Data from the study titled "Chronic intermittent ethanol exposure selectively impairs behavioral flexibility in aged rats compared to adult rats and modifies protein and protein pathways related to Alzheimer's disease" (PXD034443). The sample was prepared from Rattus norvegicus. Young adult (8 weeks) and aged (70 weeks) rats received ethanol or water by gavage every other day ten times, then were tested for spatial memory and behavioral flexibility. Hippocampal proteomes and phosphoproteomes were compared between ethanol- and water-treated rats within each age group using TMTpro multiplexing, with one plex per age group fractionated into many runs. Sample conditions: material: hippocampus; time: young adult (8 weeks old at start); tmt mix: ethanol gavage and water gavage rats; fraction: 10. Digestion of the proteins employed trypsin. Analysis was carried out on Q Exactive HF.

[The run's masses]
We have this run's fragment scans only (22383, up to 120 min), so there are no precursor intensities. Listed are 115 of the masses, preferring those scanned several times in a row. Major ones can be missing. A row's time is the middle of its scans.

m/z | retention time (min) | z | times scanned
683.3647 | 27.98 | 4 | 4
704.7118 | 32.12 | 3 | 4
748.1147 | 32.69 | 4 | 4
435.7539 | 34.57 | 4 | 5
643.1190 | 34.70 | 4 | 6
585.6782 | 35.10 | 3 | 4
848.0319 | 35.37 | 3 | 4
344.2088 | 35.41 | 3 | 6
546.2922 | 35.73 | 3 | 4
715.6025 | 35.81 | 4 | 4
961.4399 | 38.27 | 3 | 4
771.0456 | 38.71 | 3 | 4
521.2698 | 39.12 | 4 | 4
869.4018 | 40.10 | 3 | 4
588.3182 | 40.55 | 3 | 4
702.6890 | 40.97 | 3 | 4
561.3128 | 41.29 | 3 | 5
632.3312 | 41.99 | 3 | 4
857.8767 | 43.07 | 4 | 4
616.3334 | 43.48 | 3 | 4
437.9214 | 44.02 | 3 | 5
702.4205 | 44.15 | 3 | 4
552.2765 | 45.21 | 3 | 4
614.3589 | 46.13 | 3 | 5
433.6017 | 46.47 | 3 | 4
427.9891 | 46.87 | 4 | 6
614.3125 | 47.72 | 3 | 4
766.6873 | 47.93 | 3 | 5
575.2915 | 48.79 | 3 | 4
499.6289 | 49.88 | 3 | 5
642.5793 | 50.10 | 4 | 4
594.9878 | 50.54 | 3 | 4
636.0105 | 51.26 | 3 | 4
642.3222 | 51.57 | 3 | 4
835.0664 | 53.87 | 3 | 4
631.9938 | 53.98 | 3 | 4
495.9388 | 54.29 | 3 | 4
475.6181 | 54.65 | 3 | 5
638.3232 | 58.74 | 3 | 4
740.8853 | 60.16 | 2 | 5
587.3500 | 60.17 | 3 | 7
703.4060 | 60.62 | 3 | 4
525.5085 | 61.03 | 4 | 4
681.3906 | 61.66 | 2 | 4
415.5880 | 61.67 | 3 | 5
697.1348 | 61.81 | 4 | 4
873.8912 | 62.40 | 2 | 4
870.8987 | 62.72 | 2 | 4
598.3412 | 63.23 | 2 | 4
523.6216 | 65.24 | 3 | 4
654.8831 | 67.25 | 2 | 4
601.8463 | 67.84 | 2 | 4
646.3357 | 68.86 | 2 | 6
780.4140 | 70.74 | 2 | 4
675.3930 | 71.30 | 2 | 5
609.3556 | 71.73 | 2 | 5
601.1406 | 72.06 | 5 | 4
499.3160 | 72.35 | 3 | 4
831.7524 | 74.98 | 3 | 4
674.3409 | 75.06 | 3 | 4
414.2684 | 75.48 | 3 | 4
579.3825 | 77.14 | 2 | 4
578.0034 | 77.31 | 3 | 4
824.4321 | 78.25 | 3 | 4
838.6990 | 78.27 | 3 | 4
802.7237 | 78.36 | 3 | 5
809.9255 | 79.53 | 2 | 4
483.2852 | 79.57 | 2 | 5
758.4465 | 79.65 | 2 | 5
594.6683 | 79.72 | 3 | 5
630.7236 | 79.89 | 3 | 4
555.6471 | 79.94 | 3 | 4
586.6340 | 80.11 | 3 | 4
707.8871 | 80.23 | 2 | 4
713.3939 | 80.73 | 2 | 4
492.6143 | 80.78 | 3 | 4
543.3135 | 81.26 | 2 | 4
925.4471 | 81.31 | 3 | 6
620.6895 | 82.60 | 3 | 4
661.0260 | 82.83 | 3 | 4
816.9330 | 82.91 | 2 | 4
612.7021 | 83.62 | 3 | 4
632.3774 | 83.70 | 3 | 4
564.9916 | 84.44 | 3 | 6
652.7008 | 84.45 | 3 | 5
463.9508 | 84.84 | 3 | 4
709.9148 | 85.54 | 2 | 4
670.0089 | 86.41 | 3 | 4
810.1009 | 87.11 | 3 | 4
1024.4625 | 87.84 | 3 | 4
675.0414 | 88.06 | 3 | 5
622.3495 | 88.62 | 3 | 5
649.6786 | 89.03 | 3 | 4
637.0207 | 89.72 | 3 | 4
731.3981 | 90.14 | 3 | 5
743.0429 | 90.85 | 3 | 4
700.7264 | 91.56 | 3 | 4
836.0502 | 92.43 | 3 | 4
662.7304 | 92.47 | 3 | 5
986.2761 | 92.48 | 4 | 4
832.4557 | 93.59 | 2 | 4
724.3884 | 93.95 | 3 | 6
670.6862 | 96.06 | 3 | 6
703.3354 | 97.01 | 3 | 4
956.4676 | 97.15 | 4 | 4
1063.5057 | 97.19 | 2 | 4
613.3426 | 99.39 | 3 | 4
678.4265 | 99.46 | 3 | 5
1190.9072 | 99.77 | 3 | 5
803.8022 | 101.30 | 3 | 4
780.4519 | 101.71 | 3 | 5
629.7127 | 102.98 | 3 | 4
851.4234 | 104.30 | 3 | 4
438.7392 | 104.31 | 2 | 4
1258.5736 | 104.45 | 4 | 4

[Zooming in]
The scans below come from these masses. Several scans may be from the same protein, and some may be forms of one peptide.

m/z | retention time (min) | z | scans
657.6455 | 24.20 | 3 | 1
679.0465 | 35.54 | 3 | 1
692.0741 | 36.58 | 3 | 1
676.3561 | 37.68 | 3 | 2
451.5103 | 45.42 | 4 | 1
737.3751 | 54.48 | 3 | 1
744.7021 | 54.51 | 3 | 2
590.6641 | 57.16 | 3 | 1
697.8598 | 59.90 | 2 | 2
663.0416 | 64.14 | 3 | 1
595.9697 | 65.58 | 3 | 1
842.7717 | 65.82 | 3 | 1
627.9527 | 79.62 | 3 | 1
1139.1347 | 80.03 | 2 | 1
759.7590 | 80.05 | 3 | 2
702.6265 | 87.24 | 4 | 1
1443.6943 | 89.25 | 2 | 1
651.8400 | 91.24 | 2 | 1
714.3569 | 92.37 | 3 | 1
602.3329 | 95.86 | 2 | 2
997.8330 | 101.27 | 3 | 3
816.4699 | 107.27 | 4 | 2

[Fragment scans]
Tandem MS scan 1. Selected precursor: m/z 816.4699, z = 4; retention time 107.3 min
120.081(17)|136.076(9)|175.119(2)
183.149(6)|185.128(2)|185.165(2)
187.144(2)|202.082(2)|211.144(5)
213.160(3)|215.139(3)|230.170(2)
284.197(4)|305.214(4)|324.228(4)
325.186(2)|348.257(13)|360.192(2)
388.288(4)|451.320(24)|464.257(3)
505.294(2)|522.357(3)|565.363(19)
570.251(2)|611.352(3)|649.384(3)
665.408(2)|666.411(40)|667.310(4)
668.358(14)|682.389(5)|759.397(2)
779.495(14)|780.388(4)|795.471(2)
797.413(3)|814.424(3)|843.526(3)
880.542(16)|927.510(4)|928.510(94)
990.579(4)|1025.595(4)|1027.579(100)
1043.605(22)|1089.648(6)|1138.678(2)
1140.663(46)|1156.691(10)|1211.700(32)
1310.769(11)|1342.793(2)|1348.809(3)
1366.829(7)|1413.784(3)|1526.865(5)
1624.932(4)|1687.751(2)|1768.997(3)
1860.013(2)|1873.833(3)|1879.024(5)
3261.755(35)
Potential peptides:
#1 [TMTpro]-AEYFLVLAVLNSGTNPIIYTLTNK[TMTpro], secure, 99%
Protein: Sphingosine 1-phosphate receptor 1 (S1pr1, P48303)
Annotated peaks: 120.081 = Imm-F, 136.076 = Imm-Y, 183.149 = internal PI-28, 185.128 = internal LA, 185.165 = internal LV-28, 187.144 = internal TL-28, 202.082 = internal NS, 211.144 = internal PI, 213.160 = internal LV, 215.139 = internal TL, 284.197 = internal VLA, 305.214 = cleaved tag, 324.228 = internal PII, 325.186 = internal NPI, 348.257 = a1, 451.320 = y1, 505.294 = b2, 565.363 = y2, 649.384 = y3-17, 666.411 = y3, 668.358 = b3, 779.495 = y4, 797.413 = b4-18, 880.542 = y5, 928.510 = b5, 1025.595 = y6-18, 1027.579 = b6, 1043.605 = y6, 1138.678 = y7-18, 1140.663 = b7, 1156.691 = y7, 1211.700 = b8, 1310.769 = b9, 1348.809 = y9-18, 1366.829 = y9, 1624.932 = b12, 1879.024 = b15-18

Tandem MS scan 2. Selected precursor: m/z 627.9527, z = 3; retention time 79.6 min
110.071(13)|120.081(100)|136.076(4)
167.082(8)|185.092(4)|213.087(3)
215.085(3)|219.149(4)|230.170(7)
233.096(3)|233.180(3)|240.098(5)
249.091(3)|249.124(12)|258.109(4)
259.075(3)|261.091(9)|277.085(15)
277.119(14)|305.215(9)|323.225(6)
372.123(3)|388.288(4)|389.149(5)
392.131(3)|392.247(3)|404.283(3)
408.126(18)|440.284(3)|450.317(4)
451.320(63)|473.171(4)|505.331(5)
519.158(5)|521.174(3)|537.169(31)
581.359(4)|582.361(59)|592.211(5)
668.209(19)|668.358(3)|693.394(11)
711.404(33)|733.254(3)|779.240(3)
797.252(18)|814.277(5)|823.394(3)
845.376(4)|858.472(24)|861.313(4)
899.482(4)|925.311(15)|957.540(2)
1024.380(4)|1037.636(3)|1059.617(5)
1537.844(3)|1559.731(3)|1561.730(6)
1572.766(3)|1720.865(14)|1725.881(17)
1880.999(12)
Potential peptides:
#1 M[Oxidation]EMEMEQVFEMK[TMTpro], probable, 95%
Protein: Septin-7 (Septin7, Q9WVC0)
Annotated peaks: 120.081 = Imm-F, 213.087 = b2-64, 233.096 = internal EM-28, 240.098 = internal EQ-18, 249.091 = a2, 249.124 = internal FE-28, 258.109 = internal EQ, 259.075 = b2-18, 261.091 = internal EM, 277.085 = b2, 277.119 = internal FE, 305.215 = cleaved tag, 389.149 = internal MEQ, 392.131 = internal MEM, 408.126 = b3, 451.320 = y1, 473.171 = b4-64, 519.158 = b4-18, 521.174 = internal EMEM, 537.169 = b4, 582.361 = y2, 668.209 = b5, 693.394 = y3-18, 711.404 = y3, 733.254 = b6-64, 779.240 = b6-18, 797.252 = b6, 858.472 = y4, 861.313 = b7-64, 925.311 = b7, 957.540 = y5, 1024.380 = b8

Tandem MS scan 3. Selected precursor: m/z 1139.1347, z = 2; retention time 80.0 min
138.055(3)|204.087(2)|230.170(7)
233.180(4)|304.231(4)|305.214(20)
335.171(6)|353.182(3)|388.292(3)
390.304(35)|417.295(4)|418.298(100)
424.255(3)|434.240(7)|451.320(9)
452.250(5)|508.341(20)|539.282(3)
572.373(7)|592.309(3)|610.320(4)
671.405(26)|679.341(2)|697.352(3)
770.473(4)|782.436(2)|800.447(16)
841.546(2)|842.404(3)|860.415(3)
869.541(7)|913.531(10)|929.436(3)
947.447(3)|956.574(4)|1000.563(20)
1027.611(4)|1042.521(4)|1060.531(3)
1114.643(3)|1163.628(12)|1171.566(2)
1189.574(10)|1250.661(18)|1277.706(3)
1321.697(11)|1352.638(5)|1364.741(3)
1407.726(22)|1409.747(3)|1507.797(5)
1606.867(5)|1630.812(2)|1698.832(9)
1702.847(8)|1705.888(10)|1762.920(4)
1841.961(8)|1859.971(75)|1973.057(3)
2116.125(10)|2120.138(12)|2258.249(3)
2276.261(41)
Potential peptides:
#1 [TMTpro]-LPGPTVSASYSLEYGK[TMTpro], secure, 99%
Protein: Adenine phosphoribosyltransferase (Aprt, P36972)
Annotated peaks: 305.214 = cleaved tag, 353.182 = internal PGPT, 390.304 = a1, 418.298 = b1, 451.320 = y1, 452.250 = internal PGPTV, 508.341 = y2, 539.282 = internal PGPTVS, 572.373 = b3, 671.405 = y3, 770.473 = b5, 782.436 = y4-18, 800.447 = y4, 841.546 = a6, 869.541 = b6, 913.531 = y5, 956.574 = b7, 1000.563 = y6, 1027.611 = b8, 1114.643 = b9, 1163.628 = y7, 1250.661 = y8, 1277.706 = b10, 1321.697 = y9, 1364.741 = b11, 1507.797 = y11, 1606.867 = b13, 1705.888 = y13, 1762.920 = y14, 1841.961 = y15-18, 1859.971 = y15

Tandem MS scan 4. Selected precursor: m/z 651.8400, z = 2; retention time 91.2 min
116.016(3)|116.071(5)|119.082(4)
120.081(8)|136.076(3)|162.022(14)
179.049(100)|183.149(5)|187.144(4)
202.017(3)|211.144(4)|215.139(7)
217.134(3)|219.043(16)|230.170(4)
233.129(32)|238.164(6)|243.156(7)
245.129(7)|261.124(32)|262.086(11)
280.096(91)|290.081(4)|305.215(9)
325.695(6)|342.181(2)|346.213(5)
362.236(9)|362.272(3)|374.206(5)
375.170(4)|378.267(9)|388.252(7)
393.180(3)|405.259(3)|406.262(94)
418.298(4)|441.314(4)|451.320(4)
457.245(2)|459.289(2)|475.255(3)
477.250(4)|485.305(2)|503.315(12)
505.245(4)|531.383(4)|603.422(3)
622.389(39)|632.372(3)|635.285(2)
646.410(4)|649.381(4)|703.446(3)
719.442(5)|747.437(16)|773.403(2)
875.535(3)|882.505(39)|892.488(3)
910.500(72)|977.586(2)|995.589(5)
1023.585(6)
Potential peptides:
#1 [TMTpro]-TPFPYITC[Carbamidomethyl], secure, 99%
Protein: Drebrin (Dbn1, Q07266)
Annotated peaks: 120.081 = Imm-F, 136.076 = Imm-Y, 179.049 = y1, 187.144 = internal IT-28, 215.139 = internal IT, 217.134 = internal PF-28, 233.129 = internal PY-28, 245.129 = internal PF, 261.124 = internal PY, 262.086 = y2-18, 280.096 = y2, 305.215 = cleaved tag, 342.181 = internal PFP, 374.206 = internal PYI, 375.170 = y3-18, 378.267 = a1, 393.180 = y3, 406.262 = b1, 475.255 = internal PYIT, 485.305 = b2-18, 503.315 = b2, 505.245 = internal PFPY, 622.389 = a3, 632.372 = b3-18, 635.285 = y5-18, 719.442 = a4, 747.437 = b4, 882.505 = a5, 892.488 = b5-18, 910.500 = b5, 995.589 = a6, 1023.585 = b6

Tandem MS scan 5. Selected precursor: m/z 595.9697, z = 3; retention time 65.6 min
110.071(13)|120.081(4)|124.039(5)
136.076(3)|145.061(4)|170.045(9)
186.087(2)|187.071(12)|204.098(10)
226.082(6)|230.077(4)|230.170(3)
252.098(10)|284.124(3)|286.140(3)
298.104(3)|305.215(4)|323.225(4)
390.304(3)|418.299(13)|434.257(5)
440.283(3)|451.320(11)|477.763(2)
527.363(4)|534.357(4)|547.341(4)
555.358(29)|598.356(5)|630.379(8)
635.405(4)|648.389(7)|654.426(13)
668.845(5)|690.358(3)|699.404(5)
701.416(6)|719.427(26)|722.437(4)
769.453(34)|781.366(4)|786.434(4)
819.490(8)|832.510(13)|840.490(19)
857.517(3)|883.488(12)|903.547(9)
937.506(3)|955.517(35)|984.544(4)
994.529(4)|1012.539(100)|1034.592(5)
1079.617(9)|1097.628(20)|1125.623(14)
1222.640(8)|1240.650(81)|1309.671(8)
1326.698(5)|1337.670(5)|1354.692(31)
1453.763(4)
Potential peptides:
#1 [TMTpro]-IHVDAN[Deamidated]GIDNVENA, secure, 99%
Protein: Glycerophosphocholine phosphodiesterase GPCPD1 (Gpcpd1, Q80VJ4)
Annotated peaks: 110.071 = Imm-H, 186.087 = y2-18, 187.071 = y2-17, 204.098 = y2, 230.077 = internal DN, 286.140 = internal VDA, 305.215 = cleaved tag, 390.304 = a1, 418.299 = b1, 527.363 = a2, 555.358 = b2, 654.426 = b3, 668.845 = b10-18^2, 769.453 = b4, 840.490 = b5, 937.506 = b6-18, 955.517 = b6, 984.544 = a7, 994.529 = b7-18, 1012.539 = b7, 1097.628 = a8, 1125.623 = b8, 1222.640 = b9-18, 1240.650 = b9, 1326.698 = a10, 1337.670 = b10-17, 1354.692 = b10, 1453.763 = b11

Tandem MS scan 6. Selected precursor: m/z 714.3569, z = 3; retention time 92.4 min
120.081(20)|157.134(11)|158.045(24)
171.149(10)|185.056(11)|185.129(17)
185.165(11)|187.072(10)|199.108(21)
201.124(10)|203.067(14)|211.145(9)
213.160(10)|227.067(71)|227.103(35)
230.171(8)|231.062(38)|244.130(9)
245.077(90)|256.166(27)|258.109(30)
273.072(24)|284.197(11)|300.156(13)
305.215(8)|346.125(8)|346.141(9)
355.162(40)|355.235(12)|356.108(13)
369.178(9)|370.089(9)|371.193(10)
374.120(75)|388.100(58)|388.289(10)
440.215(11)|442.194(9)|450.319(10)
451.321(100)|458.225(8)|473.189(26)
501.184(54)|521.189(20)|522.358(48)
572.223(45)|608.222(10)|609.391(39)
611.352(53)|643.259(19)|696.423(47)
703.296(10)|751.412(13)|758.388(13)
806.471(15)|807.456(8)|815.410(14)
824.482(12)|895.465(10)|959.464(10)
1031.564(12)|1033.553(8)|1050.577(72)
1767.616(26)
Potential peptides:
#1 [Acetyl]-SDEFSLADALPEQSSAK[TMTpro], secure, 99%
Protein: MAPK-interacting and spindle-stabilizing protein-like (Mapk1ip1l, A6KE44)
Annotated peaks: 120.081 = Imm-F, 157.134 = internal LA-28, 185.129 = internal LA, 187.072 = internal AD, 199.108 = internal PE-28, 201.124 = internal SL, 211.145 = internal LP, 227.067 = b2-18, 227.103 = internal PE, 245.077 = b2, 258.109 = internal EQ, 300.156 = internal LAD, 305.215 = cleaved tag, 346.125 = a3, 355.162 = internal PEQ, 356.108 = b3-18, 371.193 = internal LADA, 374.120 = b3, 442.194 = internal PEQS, 451.321 = y1, 521.189 = b4, 522.358 = y2, 608.222 = b5, 609.391 = y3, 696.423 = y4, 703.296 = b6-18, 806.471 = y5-18, 807.456 = y5-17, 824.482 = y5, 1033.553 = y7-17, 1050.577 = y7

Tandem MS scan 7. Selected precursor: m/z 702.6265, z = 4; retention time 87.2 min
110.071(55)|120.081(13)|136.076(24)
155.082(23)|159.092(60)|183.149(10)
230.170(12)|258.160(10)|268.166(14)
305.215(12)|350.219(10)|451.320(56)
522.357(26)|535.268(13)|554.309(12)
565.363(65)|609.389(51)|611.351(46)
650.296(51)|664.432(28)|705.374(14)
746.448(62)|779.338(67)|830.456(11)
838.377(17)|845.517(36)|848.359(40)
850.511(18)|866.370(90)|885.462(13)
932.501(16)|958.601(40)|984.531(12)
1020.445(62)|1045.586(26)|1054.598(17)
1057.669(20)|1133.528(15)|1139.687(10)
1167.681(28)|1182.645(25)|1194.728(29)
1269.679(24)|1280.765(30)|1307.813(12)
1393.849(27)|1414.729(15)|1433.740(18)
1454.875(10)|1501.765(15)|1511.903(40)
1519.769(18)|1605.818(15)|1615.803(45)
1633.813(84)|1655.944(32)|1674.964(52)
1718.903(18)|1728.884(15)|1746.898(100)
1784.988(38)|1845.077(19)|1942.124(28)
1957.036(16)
Potential peptides:
#1 [TMTpro]-DDDESPGLYGFLHVIVHSAK[TMTpro], secure, 99%
Protein: Active breakpoint cluster region-related protein (Abr, A0A0G2JTR4)
Annotated peaks: 110.071 = Imm-H, 120.081 = Imm-F, 136.076 = Imm-Y, 155.082 = internal PG, 268.166 = internal PGL, 305.215 = cleaved tag, 350.219 = internal LHV, 451.320 = y1, 522.357 = y2, 535.268 = b2, 609.389 = y3, 650.296 = b3, 746.448 = y4, 779.338 = b4, 838.377 = a5, 845.517 = y5, 848.359 = b5-18, 866.370 = b5, 958.601 = y6, 1020.445 = b7, 1057.669 = y7, 1133.528 = b8, 1194.728 = y8, 1307.813 = y9, 1454.875 = y10, 1511.903 = y11, 1674.964 = y12, 1845.077 = y14, 1942.124 = y15
Looks chimeric with: [TMTpro]-LGANSGLHIIIFDEIDAIC[Carbamidomethyl]K[TMTpro] (4+), giving 611.351 = y2, 1054.598 = b8, 1167.681 = b9, 1280.765 = b10, 1393.849 = b11, 1414.729 = y9, 1655.944 = b13, 1784.988 = b14

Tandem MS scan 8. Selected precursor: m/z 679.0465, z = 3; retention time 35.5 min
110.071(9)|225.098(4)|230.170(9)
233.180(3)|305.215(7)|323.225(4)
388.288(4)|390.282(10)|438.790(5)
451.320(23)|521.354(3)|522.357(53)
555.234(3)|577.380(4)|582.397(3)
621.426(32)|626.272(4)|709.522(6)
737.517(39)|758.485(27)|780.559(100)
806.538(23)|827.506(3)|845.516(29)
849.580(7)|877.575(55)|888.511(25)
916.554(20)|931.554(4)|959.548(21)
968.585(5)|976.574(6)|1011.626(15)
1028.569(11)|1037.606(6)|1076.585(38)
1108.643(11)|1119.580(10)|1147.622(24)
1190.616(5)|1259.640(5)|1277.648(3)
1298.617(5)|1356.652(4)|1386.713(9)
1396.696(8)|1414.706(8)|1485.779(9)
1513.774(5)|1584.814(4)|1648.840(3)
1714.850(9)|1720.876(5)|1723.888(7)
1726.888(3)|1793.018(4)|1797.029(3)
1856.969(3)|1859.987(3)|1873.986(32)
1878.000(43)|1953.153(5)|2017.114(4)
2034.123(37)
Potential peptides:
#1 [TMTpro]-K[TMTpro]C[Trioxidation]AC[Carbamidomethyl]ASHVAK[TMTpro], probable, 90%
Protein: Drebrin (Dbn1, Q07266)
Annotated peaks: 110.071 = Imm-H, 225.098 = internal SH, 305.215 = cleaved tag, 451.320 = y1, 522.357 = y2, 621.426 = y3, 709.522 = a1, 737.517 = b1, 758.485 = y4, 827.506 = y5-18, 845.516 = y5, 888.511 = b2, 916.554 = y6, 931.554 = a3, 959.548 = b3, 1076.585 = y7, 1119.580 = b4, 1147.622 = y8, 1190.616 = b5, 1259.640 = b6-18, 1277.648 = b6, 1298.617 = y9, 1386.713 = a7, 1396.696 = b7-18, 1414.706 = b7, 1485.779 = a8, 1513.774 = b8, 1584.814 = b9

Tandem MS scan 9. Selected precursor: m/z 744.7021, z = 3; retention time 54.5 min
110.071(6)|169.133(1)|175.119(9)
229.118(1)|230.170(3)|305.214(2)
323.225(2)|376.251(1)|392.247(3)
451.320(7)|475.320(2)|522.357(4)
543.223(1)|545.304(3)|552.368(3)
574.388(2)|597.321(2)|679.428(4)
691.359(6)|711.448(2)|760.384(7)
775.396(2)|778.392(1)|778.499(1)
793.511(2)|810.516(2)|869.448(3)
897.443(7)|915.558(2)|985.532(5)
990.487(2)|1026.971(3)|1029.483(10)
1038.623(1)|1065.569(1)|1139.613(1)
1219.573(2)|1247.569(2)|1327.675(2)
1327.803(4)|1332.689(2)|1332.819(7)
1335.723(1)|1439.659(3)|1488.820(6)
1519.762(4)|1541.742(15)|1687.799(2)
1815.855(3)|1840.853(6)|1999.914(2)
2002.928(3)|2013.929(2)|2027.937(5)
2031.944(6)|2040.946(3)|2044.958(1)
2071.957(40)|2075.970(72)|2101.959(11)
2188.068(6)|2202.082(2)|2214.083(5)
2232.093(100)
Potential peptides: unknown

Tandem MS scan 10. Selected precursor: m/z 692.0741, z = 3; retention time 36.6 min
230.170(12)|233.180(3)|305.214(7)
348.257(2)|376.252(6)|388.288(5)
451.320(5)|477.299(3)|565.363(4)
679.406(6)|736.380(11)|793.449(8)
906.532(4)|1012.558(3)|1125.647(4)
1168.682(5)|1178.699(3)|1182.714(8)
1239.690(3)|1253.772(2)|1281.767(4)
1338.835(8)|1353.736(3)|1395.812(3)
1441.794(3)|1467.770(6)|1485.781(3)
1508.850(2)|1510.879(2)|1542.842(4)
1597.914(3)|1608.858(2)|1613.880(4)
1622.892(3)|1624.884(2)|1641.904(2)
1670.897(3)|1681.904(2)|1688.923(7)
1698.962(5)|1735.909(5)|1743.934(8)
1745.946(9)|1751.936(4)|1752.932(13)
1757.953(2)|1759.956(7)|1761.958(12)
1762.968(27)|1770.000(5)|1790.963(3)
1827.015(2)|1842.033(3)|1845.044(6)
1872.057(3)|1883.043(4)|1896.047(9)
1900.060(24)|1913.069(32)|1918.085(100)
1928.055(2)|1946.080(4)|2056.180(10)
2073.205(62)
Potential peptides:
#1 [TMTpro]-ATSGDK[TMTpro]LNNNK[TMTpro], secure, 99%
Protein: Disintegrin and metalloproteinase domain-containing protein 10 (Adam10, Q10743)
Annotated peaks: 305.214 = cleaved tag, 348.257 = a1, 376.252 = b1, 451.320 = y1, 477.299 = b2, 565.363 = y2, 679.406 = y3, 736.380 = b5, 793.449 = y4, 906.532 = y5, 1168.682 = b6, 1253.772 = a7, 1281.767 = b7, 1338.835 = y6, 1395.812 = b8, 1510.879 = y8, 1597.914 = y9, 1698.962 = y10

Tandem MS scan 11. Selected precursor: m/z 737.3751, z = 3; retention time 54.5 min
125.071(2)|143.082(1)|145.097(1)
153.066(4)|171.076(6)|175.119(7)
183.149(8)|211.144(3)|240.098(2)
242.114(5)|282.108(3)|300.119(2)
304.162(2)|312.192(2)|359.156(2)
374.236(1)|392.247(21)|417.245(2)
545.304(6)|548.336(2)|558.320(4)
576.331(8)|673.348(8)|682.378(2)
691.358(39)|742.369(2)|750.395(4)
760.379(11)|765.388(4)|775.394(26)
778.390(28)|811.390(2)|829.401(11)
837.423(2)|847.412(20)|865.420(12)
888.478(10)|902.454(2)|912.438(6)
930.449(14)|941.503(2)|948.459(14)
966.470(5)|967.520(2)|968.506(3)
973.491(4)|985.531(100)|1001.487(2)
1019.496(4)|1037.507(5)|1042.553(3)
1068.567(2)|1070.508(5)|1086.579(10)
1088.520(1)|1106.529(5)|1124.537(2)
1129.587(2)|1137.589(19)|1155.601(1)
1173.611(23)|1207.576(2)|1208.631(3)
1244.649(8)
Potential peptides:
#1 [TMTpro]-SPSDSSTASTPITEQIER, secure, 99%
Protein: Drebrin (Dbn1, Q07266)
Annotated peaks: 175.119 = y1, 183.149 = internal PI-28, 211.144 = internal PI, 282.108 = internal PSD-18, 300.119 = internal PSD, 304.162 = y2, 312.192 = internal TPI, 359.156 = internal TEQ, 392.247 = b1, 417.245 = y3, 545.304 = y4, 548.336 = a3, 558.320 = b3-18, 576.331 = b3, 673.348 = y12^2, 682.378 = internal PITEQI, 691.358 = b4, 750.395 = a5, 760.379 = y14^2, 775.394 = y6, 778.390 = b5, 837.423 = a6, 847.412 = b6-18, 865.420 = b6, 888.478 = y7, 948.459 = b7-18, 966.470 = b7, 967.520 = y8-18, 968.506 = y8-17, 985.531 = y8, 1019.496 = b8-18, 1037.507 = b8, 1068.567 = y9-18, 1086.579 = y9, 1106.529 = b9-18, 1124.537 = b9, 1155.601 = y10-18, 1173.611 = y10, 1207.576 = b10-18, 1244.649 = y11

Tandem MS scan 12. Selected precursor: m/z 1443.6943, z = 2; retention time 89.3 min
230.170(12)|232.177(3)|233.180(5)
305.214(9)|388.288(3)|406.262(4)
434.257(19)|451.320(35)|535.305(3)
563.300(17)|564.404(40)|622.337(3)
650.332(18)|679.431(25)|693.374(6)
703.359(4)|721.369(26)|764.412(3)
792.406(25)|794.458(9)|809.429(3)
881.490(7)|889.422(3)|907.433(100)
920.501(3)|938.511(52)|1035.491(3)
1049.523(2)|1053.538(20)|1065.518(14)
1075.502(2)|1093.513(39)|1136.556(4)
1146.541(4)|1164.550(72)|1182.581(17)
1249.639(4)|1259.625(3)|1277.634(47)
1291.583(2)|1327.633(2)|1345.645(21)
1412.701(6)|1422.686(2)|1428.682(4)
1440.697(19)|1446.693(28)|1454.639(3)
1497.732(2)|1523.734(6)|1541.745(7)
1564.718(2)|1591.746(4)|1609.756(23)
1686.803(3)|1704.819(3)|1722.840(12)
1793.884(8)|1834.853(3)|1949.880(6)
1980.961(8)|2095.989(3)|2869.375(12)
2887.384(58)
Potential peptides:
#1 [TMTpro]-EESAADWALYTYEDGSDDLK[TMTpro], secure, 99%
Protein: Drebrin (Dbn1, Q07266)
Annotated peaks: 305.214 = cleaved tag, 406.262 = a1, 434.257 = b1, 451.320 = y1, 535.305 = a2, 563.300 = b2, 564.404 = y2, 622.337 = a3, 650.332 = b3, 679.431 = y3, 693.374 = a4, 703.359 = b4-18, 721.369 = b4, 764.412 = a5, 792.406 = b5, 794.458 = y4, 881.490 = y5, 889.422 = b6-18, 907.433 = b6, 920.501 = y6-18, 938.511 = y6, 1053.538 = y7, 1065.518 = a7, 1075.502 = b7-18, 1093.513 = b7, 1136.556 = a8, 1146.541 = b8-18, 1164.550 = b8, 1182.581 = y8, 1249.639 = a9, 1259.625 = b9-18, 1277.634 = b9, 1327.633 = y9-18, 1345.645 = y9, 1412.701 = a10, 1422.686 = b10-18, 1428.682 = y10-18, 1440.697 = b10, 1446.693 = y10, 1523.734 = b11-18, 1541.745 = b11, 1591.746 = y11-18, 1609.756 = y11, 1686.803 = b12-18, 1704.819 = b12, 1722.840 = y12, 1793.884 = y13

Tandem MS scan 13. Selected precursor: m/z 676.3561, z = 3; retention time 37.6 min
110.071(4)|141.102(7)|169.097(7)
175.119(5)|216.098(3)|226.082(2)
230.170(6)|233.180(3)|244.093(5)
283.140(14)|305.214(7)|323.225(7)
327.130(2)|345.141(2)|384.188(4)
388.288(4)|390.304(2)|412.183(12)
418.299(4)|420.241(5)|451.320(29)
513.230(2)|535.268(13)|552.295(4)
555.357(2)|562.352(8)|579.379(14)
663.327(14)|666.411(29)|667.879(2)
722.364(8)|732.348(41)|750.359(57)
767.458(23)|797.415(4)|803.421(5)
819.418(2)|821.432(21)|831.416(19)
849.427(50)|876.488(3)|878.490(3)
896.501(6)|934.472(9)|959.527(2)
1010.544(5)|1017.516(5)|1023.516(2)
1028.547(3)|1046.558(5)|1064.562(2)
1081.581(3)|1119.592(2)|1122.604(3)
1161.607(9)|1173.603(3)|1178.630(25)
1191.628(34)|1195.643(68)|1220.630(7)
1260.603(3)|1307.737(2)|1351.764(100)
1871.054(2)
Potential peptides:
#1 [TMTpro]-DDQSVPANETSQK[TMTpro], secure, 99%
Protein: Small ribosomal subunit protein mS31 (Mrps31, B0BN56)
Annotated peaks: 141.102 = internal PA-28, 169.097 = internal PA, 216.098 = internal QS, 244.093 = internal DQ, 283.140 = internal PAN, 305.214 = cleaved tag, 327.130 = internal NET-18, 345.141 = internal NET, 412.183 = internal PANE, 420.241 = b1, 451.320 = y1, 513.230 = internal PANET, 535.268 = b2, 562.352 = y2-17, 579.379 = y2, 663.327 = b3, 666.411 = y3, 722.364 = a4, 732.348 = b4-18, 750.359 = b4, 767.458 = y4, 821.432 = a5, 831.416 = b5-18, 849.427 = b5, 878.490 = y5-18, 896.501 = y5, 1010.544 = y6, 1017.516 = b7, 1064.562 = y7-17, 1081.581 = y7, 1161.607 = y8-17, 1178.630 = y8, 1260.603 = b9

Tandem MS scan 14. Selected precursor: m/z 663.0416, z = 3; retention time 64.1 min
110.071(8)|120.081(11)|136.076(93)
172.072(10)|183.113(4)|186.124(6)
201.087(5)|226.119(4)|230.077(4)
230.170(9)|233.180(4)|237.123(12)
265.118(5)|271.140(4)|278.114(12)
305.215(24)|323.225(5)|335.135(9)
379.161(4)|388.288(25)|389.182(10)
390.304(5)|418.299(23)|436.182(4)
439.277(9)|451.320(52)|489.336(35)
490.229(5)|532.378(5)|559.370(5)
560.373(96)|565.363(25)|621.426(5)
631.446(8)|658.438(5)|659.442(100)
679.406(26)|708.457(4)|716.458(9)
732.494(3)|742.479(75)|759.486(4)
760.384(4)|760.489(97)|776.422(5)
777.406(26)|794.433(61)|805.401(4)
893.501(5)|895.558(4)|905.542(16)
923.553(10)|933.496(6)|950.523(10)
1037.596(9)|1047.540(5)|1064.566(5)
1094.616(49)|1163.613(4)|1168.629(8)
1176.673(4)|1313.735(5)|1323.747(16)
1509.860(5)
Potential peptides:
#1 [TMTpro]-LAAVTYNGVDNNK[TMTpro], secure, 99%
Protein: Septin-7 (Septin7, Q9WVC0)
Annotated peaks: 136.076 = Imm-Y, 172.072 = internal NG, 230.077 = internal DN, 237.123 = internal TY-28, 265.118 = internal TY, 271.140 = internal NGV, 278.114 = internal YN, 305.215 = cleaved tag, 335.135 = internal YNG, 379.161 = internal TYN, 390.304 = a1, 418.299 = b1, 436.182 = internal TYNG, 451.320 = y1, 489.336 = b2, 532.378 = a3, 560.373 = b3, 565.363 = y2, 631.446 = a4, 659.442 = b4, 679.406 = y3, 732.494 = a5, 742.479 = b5-18, 760.489 = b5, 776.422 = y4-18, 777.406 = y4-17, 794.433 = y4, 893.501 = y5, 895.558 = a6, 905.542 = b6-18, 923.553 = b6, 933.496 = y6-17, 950.523 = y6, 1037.596 = b7, 1047.540 = y7-17, 1064.566 = y7, 1094.616 = b8

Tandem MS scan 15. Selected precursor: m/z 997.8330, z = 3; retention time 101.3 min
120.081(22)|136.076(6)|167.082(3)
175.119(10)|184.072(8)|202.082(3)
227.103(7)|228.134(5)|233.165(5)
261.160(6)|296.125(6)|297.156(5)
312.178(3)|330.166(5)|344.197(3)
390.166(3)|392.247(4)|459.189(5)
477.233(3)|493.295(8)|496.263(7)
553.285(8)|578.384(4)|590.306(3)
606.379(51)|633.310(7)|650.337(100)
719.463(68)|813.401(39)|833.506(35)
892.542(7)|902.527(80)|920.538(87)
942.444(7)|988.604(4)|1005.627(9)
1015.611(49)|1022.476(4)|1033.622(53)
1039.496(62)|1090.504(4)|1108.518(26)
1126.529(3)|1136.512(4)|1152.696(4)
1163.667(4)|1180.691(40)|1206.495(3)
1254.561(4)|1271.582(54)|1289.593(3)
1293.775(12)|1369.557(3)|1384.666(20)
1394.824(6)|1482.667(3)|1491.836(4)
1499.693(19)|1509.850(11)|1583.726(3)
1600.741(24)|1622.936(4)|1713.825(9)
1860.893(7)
Potential peptides:
#1 [TMTpro]-STLINSLFLTDLYS[Phospho]PEYPGPSHR, secure, 99%
Protein: Septin-7 (Septin7, Q9WVC0)
Annotated peaks: 120.081 = Imm-F, 136.076 = Imm-Y, 175.119 = y1, 184.072 = internal NS-18, 202.082 = internal NS, 227.103 = internal PE, 228.134 = internal IN, 233.165 = internal LF-28, 261.160 = internal LF, 312.178 = y2, 330.166 = internal LTD, 390.166 = internal PEY, 392.247 = b1, 477.233 = internal FLTD, 493.295 = b2, 496.263 = y4, 553.285 = y5, 578.384 = a3, 606.379 = b3, 633.310 = y6-17, 650.337 = y6, 719.463 = b4, 813.401 = y7, 833.506 = b5, 892.542 = a6, 902.527 = b6-18, 920.538 = b6, 942.444 = y8, 1005.627 = a7, 1015.611 = b7-18, 1022.476 = y9-17, 1033.622 = b7, 1039.496 = y9, 1108.518 = y10-98, 1152.696 = a8, 1163.667 = b8-17, 1180.691 = b8, 1206.495 = y10, 1271.582 = y11-98, 1293.775 = b9, 1369.557 = y11, 1384.666 = y12-98, 1394.824 = b10, 1491.836 = b11-18, 1499.693 = y13-98, 1509.850 = b11, 1600.741 = y14-98, 1622.936 = b12, 1713.825 = y15-98, 1860.893 = y16-98

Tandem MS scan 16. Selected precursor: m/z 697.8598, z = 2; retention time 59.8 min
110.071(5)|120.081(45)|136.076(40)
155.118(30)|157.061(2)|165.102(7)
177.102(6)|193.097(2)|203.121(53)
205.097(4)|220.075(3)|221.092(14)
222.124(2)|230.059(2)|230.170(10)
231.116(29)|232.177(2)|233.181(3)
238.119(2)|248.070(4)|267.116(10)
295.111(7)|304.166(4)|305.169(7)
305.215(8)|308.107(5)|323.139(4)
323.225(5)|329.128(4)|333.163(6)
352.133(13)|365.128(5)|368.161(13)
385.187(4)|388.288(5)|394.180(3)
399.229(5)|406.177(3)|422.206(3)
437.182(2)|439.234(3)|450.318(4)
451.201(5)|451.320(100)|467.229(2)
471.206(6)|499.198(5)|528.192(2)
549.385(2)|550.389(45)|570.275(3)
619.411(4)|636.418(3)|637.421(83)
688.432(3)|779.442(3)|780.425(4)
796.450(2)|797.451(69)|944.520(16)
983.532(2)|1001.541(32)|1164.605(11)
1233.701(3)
Potential peptides:
#1 VMYGFC[Carbamidomethyl]SVK[TMTpro], secure, 99%
Protein: Drebrin (Dbn1, Q07266)
Annotated peaks: 120.081 = Imm-F, 136.076 = Imm-Y, 177.102 = internal GF-28, 193.097 = internal YG-28, 203.121 = a2, 205.097 = internal GF, 220.075 = internal C[Carbamidomethyl]S-28, 221.092 = internal YG, 230.059 = internal C[Carbamidomethyl]S-18, 231.116 = b2, 248.070 = internal C[Carbamidomethyl]S, 267.116 = internal MY-28, 295.111 = internal MY, 305.215 = cleaved tag, 308.107 = internal FC[Carbamidomethyl], 352.133 = internal MYG, 365.128 = internal GFC[Carbamidomethyl], 368.161 = internal YGF, 394.180 = b3, 399.229 = y4^2, 451.201 = b4, 451.320 = y1, 499.198 = internal MYGF, 528.192 = internal YGFC[Carbamidomethyl], 550.389 = y2, 619.411 = y3-18, 637.421 = y3, 779.442 = y4-18, 780.425 = y4-17, 797.451 = y4, 944.520 = y5, 983.532 = y6-18, 1001.541 = y6, 1164.605 = y7

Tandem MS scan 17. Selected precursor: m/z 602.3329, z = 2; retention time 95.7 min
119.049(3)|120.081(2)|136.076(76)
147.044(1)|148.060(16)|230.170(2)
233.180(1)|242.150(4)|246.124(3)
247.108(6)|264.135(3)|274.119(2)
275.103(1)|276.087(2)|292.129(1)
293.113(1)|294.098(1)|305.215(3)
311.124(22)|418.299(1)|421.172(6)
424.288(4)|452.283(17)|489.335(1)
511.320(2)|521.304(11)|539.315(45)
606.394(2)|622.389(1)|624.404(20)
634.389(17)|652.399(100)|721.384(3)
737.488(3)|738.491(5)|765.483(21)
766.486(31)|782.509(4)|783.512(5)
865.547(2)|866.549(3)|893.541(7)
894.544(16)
Potential peptides:
#1 [TMTpro]-FSLLQYE, secure, 99%
Protein: Adenine phosphoribosyltransferase (Aprt, P36972)
Annotated peaks: 120.081 = Imm-F, 136.076 = Imm-Y, 148.060 = y1, 242.150 = internal LQ, 264.135 = internal QY-28, 292.129 = internal QY, 293.113 = y2-18, 305.215 = cleaved tag, 311.124 = y2, 421.172 = y3-18, 424.288 = a1, 452.283 = b1, 511.320 = a2, 521.304 = b2-18, 539.315 = b2, 624.404 = a3, 634.389 = b3-18, 652.399 = b3, 737.488 = a4, 765.483 = b4, 865.547 = a5, 893.541 = b5

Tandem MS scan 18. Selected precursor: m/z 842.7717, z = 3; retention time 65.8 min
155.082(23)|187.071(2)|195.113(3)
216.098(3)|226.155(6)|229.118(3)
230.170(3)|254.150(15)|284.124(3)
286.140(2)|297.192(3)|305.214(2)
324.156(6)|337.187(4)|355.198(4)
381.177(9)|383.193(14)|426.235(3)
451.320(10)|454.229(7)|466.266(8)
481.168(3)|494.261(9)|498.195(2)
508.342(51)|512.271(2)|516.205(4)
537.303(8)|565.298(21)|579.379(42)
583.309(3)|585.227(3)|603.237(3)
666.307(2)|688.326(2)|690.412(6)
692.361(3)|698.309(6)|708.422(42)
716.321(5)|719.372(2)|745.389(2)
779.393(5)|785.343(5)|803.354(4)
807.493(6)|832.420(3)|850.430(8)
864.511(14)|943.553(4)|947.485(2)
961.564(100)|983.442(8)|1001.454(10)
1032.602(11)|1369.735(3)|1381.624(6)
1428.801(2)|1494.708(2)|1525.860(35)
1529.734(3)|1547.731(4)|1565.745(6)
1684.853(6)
Potential peptides:
#1 SQGGGESISPTPPEGLAPGVEAGK[TMTpro], secure, 99%
Protein: Active breakpoint cluster region-related protein (Abr, A0A0G2JTR4)
Annotated peaks: 155.082 = internal PG, 187.071 = internal GE, 195.113 = internal PP, 216.098 = b2, 229.118 = internal VE, 254.150 = internal PGV, 284.124 = internal PEG, 286.140 = internal SPT, 305.214 = cleaved tag, 324.156 = internal PPE, 381.177 = internal PPEG, 383.193 = internal SPTP, 451.320 = y1, 454.229 = internal PGVEA, 494.261 = internal PPEGL, 498.195 = b6-18, 508.342 = y2, 516.205 = b6, 565.298 = internal PPEGLA, 579.379 = y3, 585.227 = b7-18, 603.237 = b7, 688.326 = a8, 690.412 = y4-18, 698.309 = b8-18, 708.422 = y4, 716.321 = b8, 785.343 = b9-18, 803.354 = b9, 807.493 = y5, 864.511 = y6, 943.553 = y7-18, 961.564 = y7, 983.442 = b11-18, 1001.454 = b11, 1032.602 = y8, 1381.624 = b15, 1428.801 = y12, 1494.708 = b16, 1525.860 = y13, 1547.731 = b17-18, 1565.745 = b17

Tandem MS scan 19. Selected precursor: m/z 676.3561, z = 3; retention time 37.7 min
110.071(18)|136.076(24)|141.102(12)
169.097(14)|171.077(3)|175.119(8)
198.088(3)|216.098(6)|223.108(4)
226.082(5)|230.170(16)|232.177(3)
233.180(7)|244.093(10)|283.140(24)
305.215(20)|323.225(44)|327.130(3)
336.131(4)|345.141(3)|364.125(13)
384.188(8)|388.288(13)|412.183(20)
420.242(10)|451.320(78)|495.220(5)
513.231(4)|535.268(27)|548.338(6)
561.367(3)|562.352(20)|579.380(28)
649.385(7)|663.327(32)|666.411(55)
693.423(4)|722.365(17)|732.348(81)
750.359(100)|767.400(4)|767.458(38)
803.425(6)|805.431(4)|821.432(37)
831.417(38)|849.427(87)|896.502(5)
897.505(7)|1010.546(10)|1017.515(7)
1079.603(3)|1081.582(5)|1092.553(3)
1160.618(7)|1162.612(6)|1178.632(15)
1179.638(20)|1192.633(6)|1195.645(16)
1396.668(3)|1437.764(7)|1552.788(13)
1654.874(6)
The same precursor as scan 13 and at about the same time. Shared peaks include that scan's y1, y2, y3, y4, y5, y6, y7 and y8.
Potential peptides:
#1 [TMTpro]-DDQSVPANETSQK[TMTpro], secure, 99%
Protein: Small ribosomal subunit protein mS31 (Mrps31, B0BN56)
Annotated peaks: 141.102 = internal PA-28, 169.097 = internal PA, 198.088 = internal QS-18, 216.098 = internal QS, 244.093 = internal DQ, 283.140 = internal PAN, 305.215 = cleaved tag, 327.130 = internal NET-18, 345.141 = internal NET, 412.183 = internal PANE, 420.242 = b1, 451.320 = y1, 513.231 = internal PANET, 535.268 = b2, 561.367 = y2-18, 562.352 = y2-17, 579.380 = y2, 649.385 = y3-17, 663.327 = b3, 666.411 = y3, 722.365 = a4, 732.348 = b4-18, 750.359 = b4, 767.458 = y4, 821.432 = a5, 831.417 = b5-18, 849.427 = b5, 896.502 = y5, 1010.546 = y6, 1017.515 = b7, 1081.582 = y7, 1160.618 = y8-18, 1178.632 = y8, 1179.638 = y8+i

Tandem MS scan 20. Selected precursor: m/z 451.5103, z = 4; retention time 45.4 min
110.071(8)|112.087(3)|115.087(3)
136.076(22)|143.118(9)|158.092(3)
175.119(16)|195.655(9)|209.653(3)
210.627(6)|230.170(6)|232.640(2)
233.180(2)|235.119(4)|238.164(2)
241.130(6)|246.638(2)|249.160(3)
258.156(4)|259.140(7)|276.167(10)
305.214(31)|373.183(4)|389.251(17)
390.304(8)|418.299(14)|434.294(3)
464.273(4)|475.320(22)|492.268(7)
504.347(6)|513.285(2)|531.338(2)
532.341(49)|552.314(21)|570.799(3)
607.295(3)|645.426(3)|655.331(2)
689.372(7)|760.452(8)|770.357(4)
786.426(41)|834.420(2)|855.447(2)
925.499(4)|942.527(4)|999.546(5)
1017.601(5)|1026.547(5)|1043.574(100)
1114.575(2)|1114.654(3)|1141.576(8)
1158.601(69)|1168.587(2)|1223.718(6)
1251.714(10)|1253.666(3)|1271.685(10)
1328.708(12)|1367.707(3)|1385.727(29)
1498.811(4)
Potential peptides:
#1 [TMTpro]-LGGLDTRPHYITR, secure, 99%
Protein: Vacuolar protein sorting-associated protein 52 homolog (Vps52, O55166)
Annotated peaks: 110.071 = Imm-H, 112.087 = Imm-R-17, 136.076 = Imm-Y, 158.092 = y1-17, 175.119 = y1, 235.119 = internal PH, 258.156 = y2-18, 259.140 = y2-17, 276.167 = y2, 305.214 = cleaved tag, 373.183 = internal DTR, 389.251 = y3, 390.304 = a1, 418.299 = b1, 475.320 = b2, 492.268 = internal TRPH, 504.347 = a3, 513.285 = y8-18^2, 532.341 = b3, 552.314 = y4, 570.799 = y9-18^2, 645.426 = b4, 689.372 = y5, 760.452 = b5, 786.426 = y6, 925.499 = y7-17, 942.527 = y7, 1017.601 = b7, 1026.547 = y8-17, 1043.574 = y8, 1114.654 = b8, 1141.576 = y9-17, 1158.601 = y9, 1223.718 = a9, 1251.714 = b9, 1253.666 = y10-18, 1271.685 = y10, 1328.708 = y11, 1367.707 = y12-18, 1385.727 = y12

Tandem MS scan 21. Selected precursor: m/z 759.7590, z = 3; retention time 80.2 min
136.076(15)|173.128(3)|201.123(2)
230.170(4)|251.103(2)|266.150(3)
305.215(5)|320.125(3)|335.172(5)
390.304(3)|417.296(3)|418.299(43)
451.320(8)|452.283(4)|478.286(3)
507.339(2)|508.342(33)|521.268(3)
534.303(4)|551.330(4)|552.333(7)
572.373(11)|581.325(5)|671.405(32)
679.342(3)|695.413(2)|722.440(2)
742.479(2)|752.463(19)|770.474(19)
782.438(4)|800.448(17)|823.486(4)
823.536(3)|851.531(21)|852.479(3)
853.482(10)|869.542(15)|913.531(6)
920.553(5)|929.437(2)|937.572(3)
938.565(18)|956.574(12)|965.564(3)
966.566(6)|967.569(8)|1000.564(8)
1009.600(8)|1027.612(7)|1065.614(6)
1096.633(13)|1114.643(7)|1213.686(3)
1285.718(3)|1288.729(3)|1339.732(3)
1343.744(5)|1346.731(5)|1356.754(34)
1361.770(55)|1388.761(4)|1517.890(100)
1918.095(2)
The same neutral mass as scan 3, at another charge and at about the same time. Recurring here: scan 3's b8, b9, y1, y2, y3, y4, y5 and y6.
Potential peptides:
#1 [TMTpro]-LPGPTVSASYSLEYGK[TMTpro], secure, 99%
Protein: Adenine phosphoribosyltransferase (Aprt, P36972)
Annotated peaks: 136.076 = Imm-Y, 173.128 = internal TV-28, 201.123 = internal TV, 251.103 = internal SY, 305.215 = cleaved tag, 390.304 = a1, 418.299 = b1, 451.320 = y1, 508.342 = y2, 572.373 = b3, 671.405 = y3, 742.479 = a5, 752.463 = b5-18, 770.474 = b5, 782.438 = y4-18, 800.448 = y4, 851.531 = b6-18, 869.542 = b6, 913.531 = y5, 938.565 = b7-18, 956.574 = b7, 1000.564 = y6, 1009.600 = b8-18, 1027.612 = b8, 1096.633 = b9-18, 1114.643 = b9, 1346.731 = b11-18

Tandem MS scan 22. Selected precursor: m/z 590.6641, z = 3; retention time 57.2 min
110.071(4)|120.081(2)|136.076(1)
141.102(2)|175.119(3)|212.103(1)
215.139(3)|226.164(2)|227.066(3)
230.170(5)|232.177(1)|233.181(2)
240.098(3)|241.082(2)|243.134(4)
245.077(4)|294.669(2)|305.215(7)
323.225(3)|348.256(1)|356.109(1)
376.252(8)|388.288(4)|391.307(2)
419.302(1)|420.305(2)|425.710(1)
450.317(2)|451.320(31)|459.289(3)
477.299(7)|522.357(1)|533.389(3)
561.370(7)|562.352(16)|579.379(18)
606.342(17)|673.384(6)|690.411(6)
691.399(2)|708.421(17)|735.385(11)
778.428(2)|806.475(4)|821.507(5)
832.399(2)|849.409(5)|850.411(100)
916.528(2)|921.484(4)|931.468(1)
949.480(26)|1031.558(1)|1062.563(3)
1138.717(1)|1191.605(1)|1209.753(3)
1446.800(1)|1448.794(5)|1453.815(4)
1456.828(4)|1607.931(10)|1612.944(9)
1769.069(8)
Potential peptides:
#1 [TMTpro]-ATEEDVLEQK[TMTpro], secure, 99%
Protein: Antithrombin-III (rCG_45963, A6ID68)
Annotated peaks: 215.139 = internal LE-28, 226.164 = y1^2, 227.066 = internal ED-18, 243.134 = internal LE, 245.077 = internal ED, 305.215 = cleaved tag, 348.256 = a1, 376.252 = b1, 451.320 = y1, 459.289 = b2-18, 477.299 = b2, 561.370 = y2-18, 562.352 = y2-17, 579.379 = y2, 606.342 = b3, 690.411 = y3-18, 691.399 = y3-17, 708.421 = y3, 735.385 = b4, 821.507 = y4, 832.399 = b5-18, 850.411 = b5, 921.484 = a6, 931.468 = b6-18, 949.480 = b6, 1062.563 = b7, 1191.605 = b8

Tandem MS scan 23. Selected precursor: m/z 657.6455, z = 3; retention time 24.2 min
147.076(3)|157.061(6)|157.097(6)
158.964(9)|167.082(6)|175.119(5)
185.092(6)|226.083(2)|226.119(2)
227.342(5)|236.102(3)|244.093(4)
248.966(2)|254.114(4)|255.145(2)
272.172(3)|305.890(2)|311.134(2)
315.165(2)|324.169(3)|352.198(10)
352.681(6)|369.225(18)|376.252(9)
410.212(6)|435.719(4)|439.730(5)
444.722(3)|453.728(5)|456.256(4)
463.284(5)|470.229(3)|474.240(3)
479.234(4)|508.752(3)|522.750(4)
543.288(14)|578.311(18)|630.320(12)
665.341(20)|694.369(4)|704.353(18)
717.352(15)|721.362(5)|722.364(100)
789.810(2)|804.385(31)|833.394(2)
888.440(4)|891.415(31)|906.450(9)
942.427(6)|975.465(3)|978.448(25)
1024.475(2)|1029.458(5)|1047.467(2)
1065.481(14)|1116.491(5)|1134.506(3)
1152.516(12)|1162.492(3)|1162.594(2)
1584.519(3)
Potential peptides:
#1 [TMTpro]-ASDSGPSSSSSSSSSPPR, secure, 99%
Protein: Drebrin (Dbn1, Q07266)
Annotated peaks: 157.097 = internal PS-28, 167.082 = internal PS-18, 175.119 = y1, 185.092 = internal PS, 255.145 = y2-17, 272.172 = y2, 352.198 = y3-17, 369.225 = y3, 376.252 = b1, 456.256 = y4, 463.284 = b2, 543.288 = y5, 578.311 = b3, 630.320 = y6, 665.341 = b4, 694.369 = a5, 704.353 = b5-18, 717.352 = y7, 722.364 = b5, 804.385 = y8, 888.440 = b7-18, 891.415 = y9, 906.450 = b7, 975.465 = b8-18, 978.448 = y10, 1047.467 = y11-18, 1065.481 = y11, 1134.506 = y12-18, 1152.516 = y12

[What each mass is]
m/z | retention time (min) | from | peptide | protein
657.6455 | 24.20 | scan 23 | [TMTpro]-ASDSGPSSSSSSSSSPPR | Dbn1
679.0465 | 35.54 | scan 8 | [TMTpro]-K[TMTpro]C[Trioxidation]AC[Carbamidomethyl]ASHVAK[TMTpro] | Dbn1
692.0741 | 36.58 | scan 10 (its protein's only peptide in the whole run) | [TMTpro]-ATSGDK[TMTpro]LNNNK[TMTpro] | Adam10 (rests on one peptide)
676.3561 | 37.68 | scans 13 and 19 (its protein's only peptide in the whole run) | [TMTpro]-DDQSVPANETSQK[TMTpro] | Mrps31 (rests on one peptide)
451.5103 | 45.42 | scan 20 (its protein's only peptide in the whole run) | [TMTpro]-LGGLDTRPHYITR | Vps52 (rests on one peptide)
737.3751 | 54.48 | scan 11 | [TMTpro]-SPSDSSTASTPITEQIER | Dbn1
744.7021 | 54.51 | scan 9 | unassigned | -
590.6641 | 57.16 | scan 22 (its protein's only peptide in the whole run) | [TMTpro]-ATEEDVLEQK[TMTpro] | Antithrombin-III (A6ID68) (rests on one peptide)
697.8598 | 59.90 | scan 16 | VMYGFC[Carbamidomethyl]SVK[TMTpro] | Dbn1
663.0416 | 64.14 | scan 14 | [TMTpro]-LAAVTYNGVDNNK[TMTpro] | Septin7
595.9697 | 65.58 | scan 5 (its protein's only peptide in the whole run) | [TMTpro]-IHVDAN[Deamidated]GIDNVENA | Gpcpd1 (rests on one peptide)
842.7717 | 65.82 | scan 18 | SQGGGESISPTPPEGLAPGVEAGK[TMTpro] | Abr
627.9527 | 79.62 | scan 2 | M[Oxidation]EMEMEQVFEMK[TMTpro] | Septin7
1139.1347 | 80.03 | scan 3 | [TMTpro]-LPGPTVSASYSLEYGK[TMTpro] | Aprt
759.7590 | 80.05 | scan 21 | [TMTpro]-LPGPTVSASYSLEYGK[TMTpro] | Aprt
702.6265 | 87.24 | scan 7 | [TMTpro]-DDDESPGLYGFLHVIVHSAK[TMTpro] | Abr
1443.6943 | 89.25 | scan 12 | [TMTpro]-EESAADWALYTYEDGSDDLK[TMTpro] | Dbn1
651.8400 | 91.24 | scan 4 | [TMTpro]-TPFPYITC[Carbamidomethyl] | Dbn1
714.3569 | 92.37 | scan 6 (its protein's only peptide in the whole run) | [Acetyl]-SDEFSLADALPEQSSAK[TMTpro] | Mapk1ip1l (rests on one peptide)
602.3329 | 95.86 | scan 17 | [TMTpro]-FSLLQYE | Aprt
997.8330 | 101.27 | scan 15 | [TMTpro]-STLINSLFLTDLYS[Phospho]PEYPGPSHR | Septin7
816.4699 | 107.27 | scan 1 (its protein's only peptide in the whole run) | [TMTpro]-AEYFLVLAVLNSGTNPIIYTLTNK[TMTpro] | S1pr1 (rests on one peptide)

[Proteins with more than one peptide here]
- Scans 2, 14 and 15: 3 peptides of Septin-7 (Septin7, Q9WVC0). These scans cover residues 63-85, 313-325 and 352-363 of its 436 residues.
- Scans 3, 17 and 21: 2 peptides of Adenine phosphoribosyltransferase (Aprt, P36972). These scans cover residues 92-107 and 174-180 of its 180 residues.
- Scans 4, 8, 11, 12, 16 and 23: 6 peptides of Drebrin (Dbn1, Q07266). These scans cover residues 23-42, 63-71, 95-104, 328-353 and 383-400 of its 707 residues.
- Scans 7 and 18: 2 peptides of Active breakpoint cluster region-related protein (Abr, A0A0G2JTR4). These scans cover residues 64-87 and 495-514 of its 859 residues.